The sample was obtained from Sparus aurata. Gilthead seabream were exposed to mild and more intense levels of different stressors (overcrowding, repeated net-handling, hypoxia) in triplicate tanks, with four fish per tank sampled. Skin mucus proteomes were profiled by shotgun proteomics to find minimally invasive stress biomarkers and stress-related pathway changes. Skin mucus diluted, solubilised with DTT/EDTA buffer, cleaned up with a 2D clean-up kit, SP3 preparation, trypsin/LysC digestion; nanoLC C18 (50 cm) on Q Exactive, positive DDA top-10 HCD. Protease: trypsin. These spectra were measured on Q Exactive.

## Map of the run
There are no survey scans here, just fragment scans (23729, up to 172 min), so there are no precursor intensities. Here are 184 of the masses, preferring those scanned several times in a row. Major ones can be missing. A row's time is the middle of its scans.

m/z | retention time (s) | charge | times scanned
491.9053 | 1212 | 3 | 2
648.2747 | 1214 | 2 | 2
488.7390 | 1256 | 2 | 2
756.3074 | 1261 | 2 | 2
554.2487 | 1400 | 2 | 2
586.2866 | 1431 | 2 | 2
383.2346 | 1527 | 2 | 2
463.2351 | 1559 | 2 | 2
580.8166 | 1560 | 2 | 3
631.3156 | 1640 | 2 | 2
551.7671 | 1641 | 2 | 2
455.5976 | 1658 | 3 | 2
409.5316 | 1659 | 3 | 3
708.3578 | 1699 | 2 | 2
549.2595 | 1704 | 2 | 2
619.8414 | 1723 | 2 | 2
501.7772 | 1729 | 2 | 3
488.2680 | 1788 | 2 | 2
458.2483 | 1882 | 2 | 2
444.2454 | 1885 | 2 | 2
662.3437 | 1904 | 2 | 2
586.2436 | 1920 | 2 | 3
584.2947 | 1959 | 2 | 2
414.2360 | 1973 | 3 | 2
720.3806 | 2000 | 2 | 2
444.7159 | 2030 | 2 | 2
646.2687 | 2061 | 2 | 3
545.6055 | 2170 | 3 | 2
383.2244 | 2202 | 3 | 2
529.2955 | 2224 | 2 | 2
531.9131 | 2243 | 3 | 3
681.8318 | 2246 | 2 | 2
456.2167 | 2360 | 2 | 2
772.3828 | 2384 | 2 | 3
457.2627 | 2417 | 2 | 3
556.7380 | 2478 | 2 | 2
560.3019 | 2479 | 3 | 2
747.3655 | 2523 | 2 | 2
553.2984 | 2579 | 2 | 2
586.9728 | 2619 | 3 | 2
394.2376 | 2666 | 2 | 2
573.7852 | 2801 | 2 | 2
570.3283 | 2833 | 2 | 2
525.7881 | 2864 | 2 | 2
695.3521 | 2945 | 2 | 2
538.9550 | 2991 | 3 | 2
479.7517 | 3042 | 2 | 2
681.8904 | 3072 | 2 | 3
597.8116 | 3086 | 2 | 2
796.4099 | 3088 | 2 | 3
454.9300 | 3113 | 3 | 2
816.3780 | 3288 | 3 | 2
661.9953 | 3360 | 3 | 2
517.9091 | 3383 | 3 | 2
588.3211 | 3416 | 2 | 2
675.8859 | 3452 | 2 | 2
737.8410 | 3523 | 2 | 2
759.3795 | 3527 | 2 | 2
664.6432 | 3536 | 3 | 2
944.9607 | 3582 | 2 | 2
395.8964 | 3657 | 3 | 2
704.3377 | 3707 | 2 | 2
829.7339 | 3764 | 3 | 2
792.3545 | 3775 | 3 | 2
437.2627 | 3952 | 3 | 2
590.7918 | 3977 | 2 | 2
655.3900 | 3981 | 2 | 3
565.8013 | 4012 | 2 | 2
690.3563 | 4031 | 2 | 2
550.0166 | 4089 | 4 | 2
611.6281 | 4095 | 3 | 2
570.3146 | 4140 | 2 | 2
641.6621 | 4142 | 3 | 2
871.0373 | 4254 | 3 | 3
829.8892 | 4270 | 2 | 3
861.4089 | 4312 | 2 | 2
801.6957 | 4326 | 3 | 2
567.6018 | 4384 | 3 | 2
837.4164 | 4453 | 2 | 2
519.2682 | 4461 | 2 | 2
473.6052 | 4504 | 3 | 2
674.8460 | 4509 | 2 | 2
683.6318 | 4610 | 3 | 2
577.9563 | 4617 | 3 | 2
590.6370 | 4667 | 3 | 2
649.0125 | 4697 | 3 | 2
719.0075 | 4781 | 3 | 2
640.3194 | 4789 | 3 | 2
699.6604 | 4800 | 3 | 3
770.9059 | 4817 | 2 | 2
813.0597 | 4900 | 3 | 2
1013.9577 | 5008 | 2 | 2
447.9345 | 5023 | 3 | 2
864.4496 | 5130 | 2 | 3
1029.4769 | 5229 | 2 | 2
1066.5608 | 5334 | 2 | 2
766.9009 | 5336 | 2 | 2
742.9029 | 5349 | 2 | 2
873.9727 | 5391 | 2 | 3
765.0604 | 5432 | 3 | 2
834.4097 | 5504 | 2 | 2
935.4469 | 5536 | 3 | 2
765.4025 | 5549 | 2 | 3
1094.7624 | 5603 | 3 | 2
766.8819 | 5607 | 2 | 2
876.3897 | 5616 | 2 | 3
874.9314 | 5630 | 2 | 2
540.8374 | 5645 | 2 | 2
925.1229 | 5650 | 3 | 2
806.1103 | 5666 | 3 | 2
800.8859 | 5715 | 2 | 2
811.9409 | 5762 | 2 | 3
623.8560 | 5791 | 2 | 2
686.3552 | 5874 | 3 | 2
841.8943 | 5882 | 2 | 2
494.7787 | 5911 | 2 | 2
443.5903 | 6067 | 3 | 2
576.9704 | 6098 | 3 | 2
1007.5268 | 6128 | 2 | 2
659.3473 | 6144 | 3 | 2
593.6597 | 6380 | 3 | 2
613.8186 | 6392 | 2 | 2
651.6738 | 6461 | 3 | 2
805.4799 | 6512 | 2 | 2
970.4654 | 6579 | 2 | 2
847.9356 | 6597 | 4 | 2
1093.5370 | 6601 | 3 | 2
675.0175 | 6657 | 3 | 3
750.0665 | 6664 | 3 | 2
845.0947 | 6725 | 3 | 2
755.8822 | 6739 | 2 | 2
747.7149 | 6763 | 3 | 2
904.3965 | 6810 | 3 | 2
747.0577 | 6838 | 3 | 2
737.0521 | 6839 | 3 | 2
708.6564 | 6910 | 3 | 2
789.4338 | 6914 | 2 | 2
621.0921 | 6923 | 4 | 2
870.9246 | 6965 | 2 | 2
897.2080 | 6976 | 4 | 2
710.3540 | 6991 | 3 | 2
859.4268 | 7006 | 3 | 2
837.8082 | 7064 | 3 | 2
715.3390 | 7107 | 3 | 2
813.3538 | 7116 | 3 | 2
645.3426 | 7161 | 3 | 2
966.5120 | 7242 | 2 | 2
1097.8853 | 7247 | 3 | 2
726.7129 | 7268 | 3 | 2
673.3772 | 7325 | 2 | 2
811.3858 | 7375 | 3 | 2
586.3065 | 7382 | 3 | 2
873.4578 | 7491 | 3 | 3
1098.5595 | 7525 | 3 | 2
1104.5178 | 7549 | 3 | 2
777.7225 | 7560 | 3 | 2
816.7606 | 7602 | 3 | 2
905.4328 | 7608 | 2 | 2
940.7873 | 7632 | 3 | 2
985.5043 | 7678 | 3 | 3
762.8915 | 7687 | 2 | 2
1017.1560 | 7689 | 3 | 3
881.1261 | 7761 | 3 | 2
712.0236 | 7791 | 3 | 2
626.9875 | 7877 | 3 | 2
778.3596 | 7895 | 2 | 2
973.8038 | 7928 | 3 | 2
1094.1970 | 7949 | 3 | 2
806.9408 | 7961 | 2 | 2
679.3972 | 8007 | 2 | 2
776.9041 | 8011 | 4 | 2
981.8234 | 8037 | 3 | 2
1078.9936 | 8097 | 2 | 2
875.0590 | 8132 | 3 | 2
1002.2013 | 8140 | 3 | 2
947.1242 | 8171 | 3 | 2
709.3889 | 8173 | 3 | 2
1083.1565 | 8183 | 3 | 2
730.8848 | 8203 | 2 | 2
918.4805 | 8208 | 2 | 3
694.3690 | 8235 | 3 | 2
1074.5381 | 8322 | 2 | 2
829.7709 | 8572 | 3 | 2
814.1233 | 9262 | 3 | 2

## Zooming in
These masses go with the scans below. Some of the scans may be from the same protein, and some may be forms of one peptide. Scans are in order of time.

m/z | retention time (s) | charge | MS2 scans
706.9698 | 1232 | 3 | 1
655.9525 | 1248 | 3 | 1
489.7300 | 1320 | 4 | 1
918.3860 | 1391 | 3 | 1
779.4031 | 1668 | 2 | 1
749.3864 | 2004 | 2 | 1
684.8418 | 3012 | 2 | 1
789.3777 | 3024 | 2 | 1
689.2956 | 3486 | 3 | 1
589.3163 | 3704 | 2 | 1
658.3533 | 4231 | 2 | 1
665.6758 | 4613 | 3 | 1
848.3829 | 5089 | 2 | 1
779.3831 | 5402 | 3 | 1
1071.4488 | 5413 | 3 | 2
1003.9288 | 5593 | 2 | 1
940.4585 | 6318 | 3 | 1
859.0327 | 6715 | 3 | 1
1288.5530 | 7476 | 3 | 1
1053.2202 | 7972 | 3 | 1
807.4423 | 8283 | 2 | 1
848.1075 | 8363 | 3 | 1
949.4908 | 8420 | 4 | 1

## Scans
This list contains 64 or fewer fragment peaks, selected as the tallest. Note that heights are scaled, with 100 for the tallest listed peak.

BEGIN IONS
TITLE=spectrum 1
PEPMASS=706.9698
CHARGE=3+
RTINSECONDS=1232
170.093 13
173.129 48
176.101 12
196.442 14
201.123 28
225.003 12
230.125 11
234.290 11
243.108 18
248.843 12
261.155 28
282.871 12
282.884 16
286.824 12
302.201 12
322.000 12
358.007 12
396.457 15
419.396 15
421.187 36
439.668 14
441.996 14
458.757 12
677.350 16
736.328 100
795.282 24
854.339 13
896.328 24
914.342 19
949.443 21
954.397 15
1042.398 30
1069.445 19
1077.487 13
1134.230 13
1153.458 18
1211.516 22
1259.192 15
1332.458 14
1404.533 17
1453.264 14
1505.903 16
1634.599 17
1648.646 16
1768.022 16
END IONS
Peak labels:
261.155 → y2 +NK
421.187 → y3 +C[Carbamidomethyl]
736.328 → y6 +SDL
949.443 → y8 +NV
1077.487 → y9 +Q
914.342 → b8
1042.398 → b9 +Q
795.282 → b7-H2O
896.328 → b8-H2O
First choice: ENC[Carbamidomethyl]NHASTQQNVSDLC[Carbamidomethyl]NK, 90%

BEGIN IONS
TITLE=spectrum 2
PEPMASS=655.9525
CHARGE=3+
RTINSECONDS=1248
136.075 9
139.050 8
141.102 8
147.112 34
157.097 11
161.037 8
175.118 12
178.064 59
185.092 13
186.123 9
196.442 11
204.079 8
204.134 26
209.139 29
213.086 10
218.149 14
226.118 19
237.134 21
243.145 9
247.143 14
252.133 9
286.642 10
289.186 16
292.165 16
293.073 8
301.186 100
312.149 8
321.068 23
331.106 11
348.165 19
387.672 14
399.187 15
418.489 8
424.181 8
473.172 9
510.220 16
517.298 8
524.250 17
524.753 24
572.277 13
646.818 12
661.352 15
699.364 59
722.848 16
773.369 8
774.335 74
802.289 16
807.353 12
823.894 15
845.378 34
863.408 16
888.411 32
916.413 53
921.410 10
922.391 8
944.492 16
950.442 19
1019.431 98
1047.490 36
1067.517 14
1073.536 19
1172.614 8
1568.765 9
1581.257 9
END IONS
Peak labels:
147.112 → y1 +K
204.134 → y2 +G
301.186 → y3 +P
699.364 → y7
321.068 → b2 +C[Carbamidomethyl]C[Carbamidomethyl]
186.123 → y2-H2O
293.073 → a2
First choice: C[Carbamidomethyl]C[Carbamidomethyl]TTDLC[Carbamidomethyl]NNKPATEPGK, 90%
Apparently also in the isolation window: RAEAGSSDAAPSSDGSLDAAK (3+), giving y2 218.149, y3 289.186, y5 517.298, b6 572.277, y7 661.352, b8 774.335, b9 845.378, y9 863.408, b10 916.413, y10 950.442, y11 1047.490

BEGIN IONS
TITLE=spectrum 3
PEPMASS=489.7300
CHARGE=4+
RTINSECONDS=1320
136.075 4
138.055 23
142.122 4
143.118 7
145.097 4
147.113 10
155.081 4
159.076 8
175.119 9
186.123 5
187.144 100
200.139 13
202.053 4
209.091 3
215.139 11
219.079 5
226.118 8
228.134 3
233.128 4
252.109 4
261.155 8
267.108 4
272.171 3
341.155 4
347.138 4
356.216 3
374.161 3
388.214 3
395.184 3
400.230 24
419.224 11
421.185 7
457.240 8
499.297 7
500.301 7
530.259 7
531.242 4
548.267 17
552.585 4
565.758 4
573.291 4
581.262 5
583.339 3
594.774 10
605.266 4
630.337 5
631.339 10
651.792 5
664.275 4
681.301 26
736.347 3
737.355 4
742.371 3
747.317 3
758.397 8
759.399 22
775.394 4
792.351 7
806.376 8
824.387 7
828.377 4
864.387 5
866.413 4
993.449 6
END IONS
Peak labels:
147.113 → y1 +K
261.155 → y2 +N
421.185 → y3 +C[Carbamidomethyl]
681.301 → y5 +PY
341.155 → y5^2
866.413 → y7 +GK
792.351 → y14^2
581.262 → y16^3 +SA
215.139 → b2 +TL
824.387 → b9
664.275 → y5-NH3
806.376 → b9-H2O
187.144 → a2
252.109 → int. GGH
136.075 → immonium Y
First choice: TLSAGGHAEHEGKPYC[Carbamidomethyl]NK, 90%

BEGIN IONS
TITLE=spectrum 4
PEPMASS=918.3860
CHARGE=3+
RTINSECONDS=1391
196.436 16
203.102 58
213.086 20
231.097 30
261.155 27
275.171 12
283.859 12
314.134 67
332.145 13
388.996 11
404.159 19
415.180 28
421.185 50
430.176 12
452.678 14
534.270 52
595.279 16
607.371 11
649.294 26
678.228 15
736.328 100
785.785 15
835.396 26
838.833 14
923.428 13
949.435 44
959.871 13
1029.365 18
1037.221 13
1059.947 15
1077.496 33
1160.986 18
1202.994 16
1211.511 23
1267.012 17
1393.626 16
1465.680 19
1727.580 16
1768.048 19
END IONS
Compared with scan 1, this peptide measures about 634.25 Da heavier. Recurring here: scan 1's y2, y3, y6, y8 and y9.
Peak labels:
261.155 → y2 +NK
421.185 → y3 +C[Carbamidomethyl]
534.270 → y4 +L
649.294 → y5 +D
736.328 → y6 +S
835.396 → y7 +V
949.435 → y8 +N
1077.496 → y9 +Q
1393.626 → y12 +STQ
1059.947 → y18^2
1160.986 → y20^2 +SD
1211.511 → y21^2 +T
203.102 → b2 +TT
332.145 → b3 +E
959.871 → b17^2
404.159 → y3-NH3
1202.994 → y21-NH3^2
1267.012 → y22-H2O^2
314.134 → b3-H2O
415.180 → b4-H2O
213.086 → int. TE-H2O
231.097 → int. TE
First choice: TTETSDENC[Carbamidomethyl]NHASTQQNVSDLC[Carbamidomethyl]NK, 99%

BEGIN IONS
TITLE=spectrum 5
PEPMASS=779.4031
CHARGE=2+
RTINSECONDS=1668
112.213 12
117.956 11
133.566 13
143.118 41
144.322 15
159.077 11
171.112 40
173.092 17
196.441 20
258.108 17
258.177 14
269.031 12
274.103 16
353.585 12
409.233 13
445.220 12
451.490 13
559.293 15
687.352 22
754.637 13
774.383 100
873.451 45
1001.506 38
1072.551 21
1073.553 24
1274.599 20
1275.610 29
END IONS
Peak labels:
774.383 → y9
873.451 → y10 +V
173.092 → b2 +TA
First choice: TASAGTPVVNGTGAAGAR, 60%

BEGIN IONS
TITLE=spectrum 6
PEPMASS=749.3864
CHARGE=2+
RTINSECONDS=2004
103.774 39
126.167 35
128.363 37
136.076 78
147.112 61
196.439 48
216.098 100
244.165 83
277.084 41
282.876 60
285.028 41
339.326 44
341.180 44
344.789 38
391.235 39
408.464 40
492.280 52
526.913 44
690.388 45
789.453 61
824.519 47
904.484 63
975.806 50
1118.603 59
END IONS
Peak labels:
147.112 → y1 +K
690.388 → y6
789.453 → y7 +V
904.484 → y8 +D
216.098 → b2 +TN
136.076 → immonium Y
First choice: TNYTLDVTTGQRK with an M+1 precursor, 99%

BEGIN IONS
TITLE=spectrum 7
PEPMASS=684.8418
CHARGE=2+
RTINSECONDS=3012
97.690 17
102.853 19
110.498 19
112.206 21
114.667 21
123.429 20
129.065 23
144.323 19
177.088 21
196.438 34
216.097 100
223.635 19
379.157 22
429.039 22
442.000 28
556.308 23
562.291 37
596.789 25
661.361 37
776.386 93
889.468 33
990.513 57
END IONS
Peak labels:
562.291 → y5
661.361 → y6 +V
776.386 → y7 +D
889.468 → y8 +L
990.513 → y9 +T
216.097 → b2 +TN
379.157 → b3 +Y
First choice: TNYTLDVTTGQR, 99%

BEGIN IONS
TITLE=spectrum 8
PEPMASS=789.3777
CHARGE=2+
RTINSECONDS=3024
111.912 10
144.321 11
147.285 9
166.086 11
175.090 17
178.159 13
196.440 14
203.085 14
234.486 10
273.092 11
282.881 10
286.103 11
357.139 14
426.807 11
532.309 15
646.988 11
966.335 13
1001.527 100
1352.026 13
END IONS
Peak labels:
532.309 → y5
1001.527 → y10
203.085 → b2 +MA
175.090 → a2
357.139 → int. PGDS
First choice: MATDSAPGDSIGSQLK, 60%

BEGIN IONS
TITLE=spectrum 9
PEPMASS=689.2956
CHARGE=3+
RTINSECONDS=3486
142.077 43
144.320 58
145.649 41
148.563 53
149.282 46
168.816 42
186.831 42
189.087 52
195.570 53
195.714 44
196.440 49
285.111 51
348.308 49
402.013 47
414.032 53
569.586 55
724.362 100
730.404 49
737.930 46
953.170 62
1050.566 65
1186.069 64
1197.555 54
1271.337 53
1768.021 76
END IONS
Peak labels: no assignments
First choice: no confident match

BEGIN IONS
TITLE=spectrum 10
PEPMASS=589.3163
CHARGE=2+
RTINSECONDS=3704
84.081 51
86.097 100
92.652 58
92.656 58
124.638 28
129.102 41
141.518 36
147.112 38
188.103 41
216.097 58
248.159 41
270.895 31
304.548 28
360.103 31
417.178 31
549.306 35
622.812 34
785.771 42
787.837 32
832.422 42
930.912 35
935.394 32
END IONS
Peak labels:
147.112 → y1 +K
248.159 → y2 +T
549.306 → y5 +MGL
216.097 → b2 +NT
129.102 → y1-H2O
832.422 → y8-NH3
188.103 → a2
84.081 → immonium K-NH3
86.097 → immonium L/I
First choice: NTLQTAMGLTK, 90%

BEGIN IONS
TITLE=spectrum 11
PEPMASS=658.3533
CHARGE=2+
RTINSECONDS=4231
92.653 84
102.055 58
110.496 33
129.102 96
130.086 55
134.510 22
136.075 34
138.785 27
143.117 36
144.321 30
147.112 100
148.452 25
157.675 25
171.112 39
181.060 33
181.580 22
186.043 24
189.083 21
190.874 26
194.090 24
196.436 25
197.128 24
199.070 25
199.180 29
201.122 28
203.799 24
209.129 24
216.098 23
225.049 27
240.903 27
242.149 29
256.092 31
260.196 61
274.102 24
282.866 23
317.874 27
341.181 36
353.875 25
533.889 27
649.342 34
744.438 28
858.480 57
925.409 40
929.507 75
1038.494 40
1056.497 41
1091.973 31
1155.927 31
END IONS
Peak labels:
147.112 → y1 +K
260.196 → y2 +L
744.438 → y6
858.480 → y7 +N
274.102 → b3 +ESG
1056.497 → b10
129.102 → y1-H2O
130.086 → y1-NH3
199.070 → b2-H2O
256.092 → b3-H2O
925.409 → b9-H2O
1038.494 → b10-H2O
102.055 → a1
189.083 → a2
649.342 → precursor-H2O^2
242.149 → int. GLA
First choice: ESGLANHFSLLK, 99%

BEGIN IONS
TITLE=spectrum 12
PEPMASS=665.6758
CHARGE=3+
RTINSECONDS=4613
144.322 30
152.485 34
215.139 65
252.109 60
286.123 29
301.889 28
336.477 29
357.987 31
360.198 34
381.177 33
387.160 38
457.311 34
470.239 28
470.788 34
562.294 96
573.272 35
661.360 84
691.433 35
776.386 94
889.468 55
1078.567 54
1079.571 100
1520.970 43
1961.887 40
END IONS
Compared with scan 7, the neutral mass is about 626.34 Da heavier. Recurring here: scan 7's y5, y6, y7 and y8.
Peak labels:
360.198 → y3 +GQR
562.294 → y5 +TT
661.360 → y6 +V
776.386 → y7 +D
889.468 → y8 +L
215.139 → a2
First choice: ELLDRTNYTLDVTTGQR, 90%

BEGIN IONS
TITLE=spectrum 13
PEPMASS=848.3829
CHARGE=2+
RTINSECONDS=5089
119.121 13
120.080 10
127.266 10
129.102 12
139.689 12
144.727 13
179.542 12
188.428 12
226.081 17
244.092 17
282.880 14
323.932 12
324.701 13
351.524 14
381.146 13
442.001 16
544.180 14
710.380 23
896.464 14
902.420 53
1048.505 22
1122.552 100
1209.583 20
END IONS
Peak labels:
710.380 → y6
896.464 → y7 +W
1122.552 → y9 +PE
1209.583 → y10 +S
244.092 → b2 +EN
226.081 → b2-H2O
120.080 → immonium F
First choice: ENNESPEWSFTTVR, 90%

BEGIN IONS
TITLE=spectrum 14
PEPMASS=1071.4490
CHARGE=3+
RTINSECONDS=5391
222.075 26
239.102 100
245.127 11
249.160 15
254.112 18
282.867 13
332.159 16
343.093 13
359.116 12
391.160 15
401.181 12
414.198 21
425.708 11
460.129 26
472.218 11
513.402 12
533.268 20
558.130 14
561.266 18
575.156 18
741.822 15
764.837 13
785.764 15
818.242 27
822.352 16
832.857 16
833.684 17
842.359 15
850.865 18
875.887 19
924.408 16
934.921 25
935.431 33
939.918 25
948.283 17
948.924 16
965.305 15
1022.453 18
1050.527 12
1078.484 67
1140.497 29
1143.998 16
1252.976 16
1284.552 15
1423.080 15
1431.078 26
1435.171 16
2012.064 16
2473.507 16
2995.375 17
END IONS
Peak labels:
239.102 → y2 +YG
245.127 → b2 +FP
332.159 → b3 +S
561.266 → b6 +SAA
1140.497 → b13
1284.552 → b15 +GS
822.352 → b20^2
850.865 → b21^2 +G
948.924 → b23^2 +PV
1022.453 → b24^2 +F
1143.998 → b26^2 +NE
1431.078 → b31^2
401.181 → b4-H2O
472.218 → b5-H2O
939.918 → b23-H2O^2
533.268 → a6
359.116 → int. NED
391.160 → int. FNE
414.198 → int. PSSAA
460.129 → int. DNDD
First choice: FPSSAAGGSGPSHGSGGTGSGPVFNEDNDDDLYG, 90%

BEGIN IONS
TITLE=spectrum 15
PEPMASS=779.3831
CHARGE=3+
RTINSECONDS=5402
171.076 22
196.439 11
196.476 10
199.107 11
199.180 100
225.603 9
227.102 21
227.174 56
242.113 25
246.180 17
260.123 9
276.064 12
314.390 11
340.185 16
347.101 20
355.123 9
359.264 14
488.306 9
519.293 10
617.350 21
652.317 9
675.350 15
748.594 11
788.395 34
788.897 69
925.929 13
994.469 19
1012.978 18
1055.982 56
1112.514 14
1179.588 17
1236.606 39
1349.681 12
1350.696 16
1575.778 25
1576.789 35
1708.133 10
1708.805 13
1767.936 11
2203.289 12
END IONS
Peak labels:
246.180 → y2 +VK
359.264 → y3 +L
488.306 → y4 +E
617.350 → y5 +E
994.469 → y8 +DFD
1179.588 → y10 +GK
1236.606 → y11 +G
1349.681 → y12 +L
675.350 → y12^2
1575.778 → y14 +PE
788.395 → y14^2
925.929 → y16^2 +C[Carbamidomethyl]D
227.174 → b2 +IL
199.180 → a2
199.107 → int. PE-CO
227.102 → int. PE
242.113 → int. STA-H2O
260.123 → int. STA
276.064 → int. C[Carbamidomethyl]D
340.185 → int. PEL
347.101 → int. AC[Carbamidomethyl]D
1350.696 → y12+i
1576.789 → y14+i
First choice: ILSTAC[Carbamidomethyl]DPELGGKDFDEELVK, 99%

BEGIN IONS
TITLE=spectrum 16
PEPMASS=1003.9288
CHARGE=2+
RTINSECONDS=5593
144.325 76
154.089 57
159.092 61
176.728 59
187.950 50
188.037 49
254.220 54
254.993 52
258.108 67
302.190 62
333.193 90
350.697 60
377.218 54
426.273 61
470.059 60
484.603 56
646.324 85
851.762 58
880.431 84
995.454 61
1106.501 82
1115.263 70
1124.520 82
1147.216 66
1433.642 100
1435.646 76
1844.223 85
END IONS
Peak labels:
333.193 → y2 +WK
646.324 → y5 +GQQ
880.431 → y7 +SF
995.454 → y8 +D
1433.642 → y11 +FYQ
1106.501 → y9-NH3
159.092 → immonium W
First choice: SDNQEFYQDSFGQQWK, 90%

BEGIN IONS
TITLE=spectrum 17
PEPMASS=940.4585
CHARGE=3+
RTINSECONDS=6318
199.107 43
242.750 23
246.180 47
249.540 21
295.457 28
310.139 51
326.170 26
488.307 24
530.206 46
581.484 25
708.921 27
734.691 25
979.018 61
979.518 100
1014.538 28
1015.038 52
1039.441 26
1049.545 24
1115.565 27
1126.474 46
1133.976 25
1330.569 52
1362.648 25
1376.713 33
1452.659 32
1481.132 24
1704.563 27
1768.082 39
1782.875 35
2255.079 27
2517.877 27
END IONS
Peak labels:
246.180 → y2 +VK
488.307 → y4 +LE
1376.713 → y11
979.018 → y17^2
1014.538 → y18^2 +A
1115.565 → y20^2 +SD
1330.569 → b13
530.206 → int. PTESD
979.518 → y17^2+i
1015.038 → y18^2+i
First choice: DFPTESDAPSSPVIYPRDEVELEVK, 90%

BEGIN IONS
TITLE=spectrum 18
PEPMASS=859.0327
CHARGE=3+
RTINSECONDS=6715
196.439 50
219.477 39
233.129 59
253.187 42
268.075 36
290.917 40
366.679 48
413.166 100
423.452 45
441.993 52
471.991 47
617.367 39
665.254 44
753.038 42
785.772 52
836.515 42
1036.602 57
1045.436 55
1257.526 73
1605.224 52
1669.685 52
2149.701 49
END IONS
Peak labels:
1045.436 → y9
1257.526 → y11 +PD
1669.685 → y15
665.254 → b6
413.166 → int. PAED
First choice: GEPYMSIQPAEDPDDYDDGFSVK, 60%

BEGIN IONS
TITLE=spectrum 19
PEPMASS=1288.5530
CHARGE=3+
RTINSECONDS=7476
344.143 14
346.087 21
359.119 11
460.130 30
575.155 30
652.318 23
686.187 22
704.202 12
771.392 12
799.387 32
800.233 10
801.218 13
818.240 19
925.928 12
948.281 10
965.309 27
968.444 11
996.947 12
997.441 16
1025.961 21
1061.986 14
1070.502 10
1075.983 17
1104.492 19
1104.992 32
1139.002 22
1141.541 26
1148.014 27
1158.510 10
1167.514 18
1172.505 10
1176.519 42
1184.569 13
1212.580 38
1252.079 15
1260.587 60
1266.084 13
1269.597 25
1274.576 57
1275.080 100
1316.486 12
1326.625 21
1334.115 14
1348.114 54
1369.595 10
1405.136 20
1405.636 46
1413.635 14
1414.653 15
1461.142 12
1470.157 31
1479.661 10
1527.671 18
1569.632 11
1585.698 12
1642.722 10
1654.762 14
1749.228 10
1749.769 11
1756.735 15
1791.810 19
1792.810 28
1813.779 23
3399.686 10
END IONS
Against scan 14, this peptide measures about 651.31 Da heavier. Shifted by that mass, divided by the ion's charge: that scan's b6 to 1212.580 (b12 here), b13 to 1791.810 (b19 here), b20^2 to 1148.014 (b26^2 here), b21^2 to 1176.519 (b27^2 here), b23^2 to 1274.576 (b29^2 here).
Peak labels:
1316.486 → y11
1569.632 → y14 +GPV
652.318 → b6
799.387 → b7 +F
1070.502 → b10 +PSS
1141.541 → b11 +A
1212.580 → b12 +A
1269.597 → b13 +G
1326.625 → b14 +G
1654.762 → b18
1791.810 → b19 +H
968.444 → b21^2 +GS
996.947 → b22^2 +G
1075.983 → b24^2 +GT
1104.492 → b25^2 +G
1148.014 → b26^2 +S
1176.519 → b27^2 +G
1274.576 → b29^2 +PV
1348.114 → b30^2 +F
1405.136 → b31^2 +N
1756.735 → b37^2
1139.002 → b26-H2O^2
1167.514 → b27-H2O^2
1461.142 → b32-NH3^2
771.392 → a7
344.143 → int. DDL
346.087 → int. DDD
359.119 → int. NED
460.130 → int. DNDD
997.441 → b22^2+i
1104.992 → b25^2+i
1275.080 → b29^2+i
1405.636 → b31^2+i
1792.810 → b19+i
First choice: GFGSFRFPSSAAGGSGPSHGSGGTGSGPVFNEDNDDDLYG, 99%

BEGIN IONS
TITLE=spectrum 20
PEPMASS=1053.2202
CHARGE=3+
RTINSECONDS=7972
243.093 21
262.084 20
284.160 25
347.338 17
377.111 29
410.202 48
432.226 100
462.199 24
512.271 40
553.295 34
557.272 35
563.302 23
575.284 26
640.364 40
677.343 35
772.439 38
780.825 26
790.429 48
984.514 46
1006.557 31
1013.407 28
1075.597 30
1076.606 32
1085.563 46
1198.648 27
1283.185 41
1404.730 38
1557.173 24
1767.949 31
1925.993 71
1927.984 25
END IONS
Peak labels:
432.226 → y4
772.439 → y7 +VQL
984.514 → y9 +PD
1085.563 → y10 +T
1198.648 → y11 +L
1925.993 → y18
1283.185 → y24^2
640.364 → y12-H2O^2
462.199 → b5-H2O
575.284 → b6-H2O
284.160 → int. PVS
512.271 → int. PVSVE
553.295 → int. PDVQL
First choice: TGSFSLPVSVEKPPPSYSVLTPDVQLPGMK, 60%

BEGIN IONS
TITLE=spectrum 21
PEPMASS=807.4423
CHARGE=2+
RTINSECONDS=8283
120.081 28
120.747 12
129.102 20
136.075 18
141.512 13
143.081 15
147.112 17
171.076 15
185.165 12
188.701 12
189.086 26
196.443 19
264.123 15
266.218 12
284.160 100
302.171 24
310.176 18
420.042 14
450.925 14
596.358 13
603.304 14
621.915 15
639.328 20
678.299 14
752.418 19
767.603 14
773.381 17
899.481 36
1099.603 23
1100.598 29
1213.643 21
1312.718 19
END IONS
Peak labels:
147.112 → y1 +K
310.176 → y2 +Y
639.328 → y5 +TDL
752.418 → y6 +L
899.481 → y7 +F
1099.603 → y9 +SL
1213.643 → y10 +N
1312.718 → y11 +V
189.086 → b2 +ST
302.171 → b3 +L
129.102 → y1-H2O
171.076 → b2-H2O
284.160 → b3-H2O
120.081 → immonium F
136.075 → immonium Y
1100.598 → y9+i
First choice: STLVNSLFLTDLYK, 65%; alternatively STLVNSLFLTDIYK, 30%
These differ only by I and L, which have the same mass.

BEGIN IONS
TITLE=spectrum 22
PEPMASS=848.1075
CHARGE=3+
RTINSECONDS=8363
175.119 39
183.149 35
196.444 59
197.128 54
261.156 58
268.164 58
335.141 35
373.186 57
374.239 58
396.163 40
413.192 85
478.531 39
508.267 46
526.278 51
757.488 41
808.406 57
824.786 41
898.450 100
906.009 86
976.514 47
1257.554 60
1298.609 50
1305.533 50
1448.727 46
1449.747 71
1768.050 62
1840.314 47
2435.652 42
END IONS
Peak labels:
261.156 → y2 +NK
374.239 → y3 +I
1448.727 → y13
413.192 → b3 +QHF
526.278 → b4 +I
898.450 → b7 +PFQ
396.163 → b3-NH3
508.267 → b4-H2O
268.164 → int. PVA
373.186 → int. PFQ
First choice: QHFIPFQPVAGENDFLQTVINK, 90%

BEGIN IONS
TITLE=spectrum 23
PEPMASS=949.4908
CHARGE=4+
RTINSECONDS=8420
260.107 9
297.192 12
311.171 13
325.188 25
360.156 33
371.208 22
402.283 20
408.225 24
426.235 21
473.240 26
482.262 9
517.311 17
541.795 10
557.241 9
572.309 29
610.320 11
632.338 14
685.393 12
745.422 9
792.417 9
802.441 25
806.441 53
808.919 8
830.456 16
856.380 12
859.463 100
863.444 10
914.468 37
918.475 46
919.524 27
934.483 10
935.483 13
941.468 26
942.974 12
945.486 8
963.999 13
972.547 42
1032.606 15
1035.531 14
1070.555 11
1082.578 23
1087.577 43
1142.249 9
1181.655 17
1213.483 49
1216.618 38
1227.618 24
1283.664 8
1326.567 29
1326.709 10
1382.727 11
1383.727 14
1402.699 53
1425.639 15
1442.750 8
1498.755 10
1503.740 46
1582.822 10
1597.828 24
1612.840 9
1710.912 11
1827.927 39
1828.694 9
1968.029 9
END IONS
Peak labels:
402.283 → y3 +VKR
517.311 → y4 +D
632.338 → y5 +D
745.422 → y6 +L
802.441 → y7 +G
859.463 → y8 +G
972.547 → y9 +I
1087.577 → y10 +D
1216.618 → y11 +E
1402.699 → y12 +W
1503.740 → y13 +T
808.919 → y14^2 +I
1827.927 → y16 +PN
914.468 → y16^2
963.999 → y17^2 +V
1070.555 → y29^3
1142.249 → y31^3 +SQ
371.208 → b3 +WAL
1968.029 → b18
311.171 → int. VPN
325.188 → int. PNI
426.235 → int. PNIT
First choice: WALSQSNPSALRETVVEVPNITWEDIGGLDDVKR, 99%

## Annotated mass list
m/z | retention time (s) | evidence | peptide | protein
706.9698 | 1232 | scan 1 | ENC[Carbamidomethyl]NHASTQQNVSDLC[Carbamidomethyl]NK | Eukaryotic translation initiation factor 2-alpha kinase 2 (A0A671VI25)
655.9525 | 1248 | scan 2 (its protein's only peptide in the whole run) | C[Carbamidomethyl]C[Carbamidomethyl]TTDLC[Carbamidomethyl]NNKPATEPGK | plaur (rests on one peptide)
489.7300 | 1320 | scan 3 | TLSAGGHAEHEGKPYC[Carbamidomethyl]NK | crip1
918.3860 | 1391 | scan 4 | TTETSDENC[Carbamidomethyl]NHASTQQNVSDLC[Carbamidomethyl]NK | Eukaryotic translation initiation factor 2-alpha kinase 2 (A0A671VI25)
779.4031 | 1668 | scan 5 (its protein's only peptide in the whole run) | TASAGTPVVNGTGAAGAR (uncertain) | btbd8, if the peptide is right (rests on one peptide)
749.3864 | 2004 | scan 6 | TNYTLDVTTGQRK with an M+1 precursor | SYNCRIP
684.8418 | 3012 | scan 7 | TNYTLDVTTGQR | SYNCRIP
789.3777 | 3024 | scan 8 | MATDSAPGDSIGSQLK (uncertain) | sfpq, if the peptide is right
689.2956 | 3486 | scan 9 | unlabelled | -
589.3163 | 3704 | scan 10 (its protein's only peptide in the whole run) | NTLQTAMGLTK | cyldl (rests on one peptide)
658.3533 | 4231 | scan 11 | ESGLANHFSLLK | Fetuin B (A0A671VS13)
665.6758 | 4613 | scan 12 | ELLDRTNYTLDVTTGQR | SYNCRIP
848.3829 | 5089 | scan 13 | ENNESPEWSFTTVR | stk26
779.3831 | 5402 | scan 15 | ILSTAC[Carbamidomethyl]DPELGGKDFDEELVK | HSPA4
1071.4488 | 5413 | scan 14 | FPSSAAGGSGPSHGSGGTGSGPVFNEDNDDDLYG | VCP
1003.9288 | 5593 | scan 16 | SDNQEFYQDSFGQQWK | SYNCRIP
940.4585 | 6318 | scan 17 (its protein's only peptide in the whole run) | DFPTESDAPSSPVIYPRDEVELEVK | Spau-DAA (rests on one peptide)
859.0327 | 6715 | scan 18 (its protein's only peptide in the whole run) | GEPYMSIQPAEDPDDYDDGFSVK (uncertain) | SMARCE1, if the peptide is right (rests on one peptide)
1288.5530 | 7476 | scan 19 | GFGSFRFPSSAAGGSGPSHGSGGTGSGPVFNEDNDDDLYG | VCP
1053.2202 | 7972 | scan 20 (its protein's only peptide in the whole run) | TGSFSLPVSVEKPPPSYSVLTPDVQLPGMK (uncertain) | DOCK6, if the peptide is right (rests on one peptide)
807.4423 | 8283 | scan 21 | STLVNSLFLTDLYK (I or L uncertain) | septin4b
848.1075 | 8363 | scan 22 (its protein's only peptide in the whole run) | QHFIPFQPVAGENDFLQTVINK | DOCK1 (rests on one peptide)
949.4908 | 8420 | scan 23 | WALSQSNPSALRETVVEVPNITWEDIGGLDDVKR | VCP

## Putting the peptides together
- Scans 1 and 4: 2 peptides of Eukaryotic translation initiation factor 2-alpha kinase 2 (A0A671VI25). These scans cover residues 168-191 of its 648 residues.
- Scans 6, 7, 12 and 16: 4 peptides of Synaptotagmin binding, cytoplasmic RNA interacting protein (SYNCRIP, A0A671U0E9). These scans cover residues 127-144 and 615-630 of its 630 residues.
- Scans 14, 19 and 23: 3 peptides of Transitional endoplasmic reticulum ATPase (VCP, A0A671VWG5). These scans cover residues 454-487 and 767-806 of its 806 residues.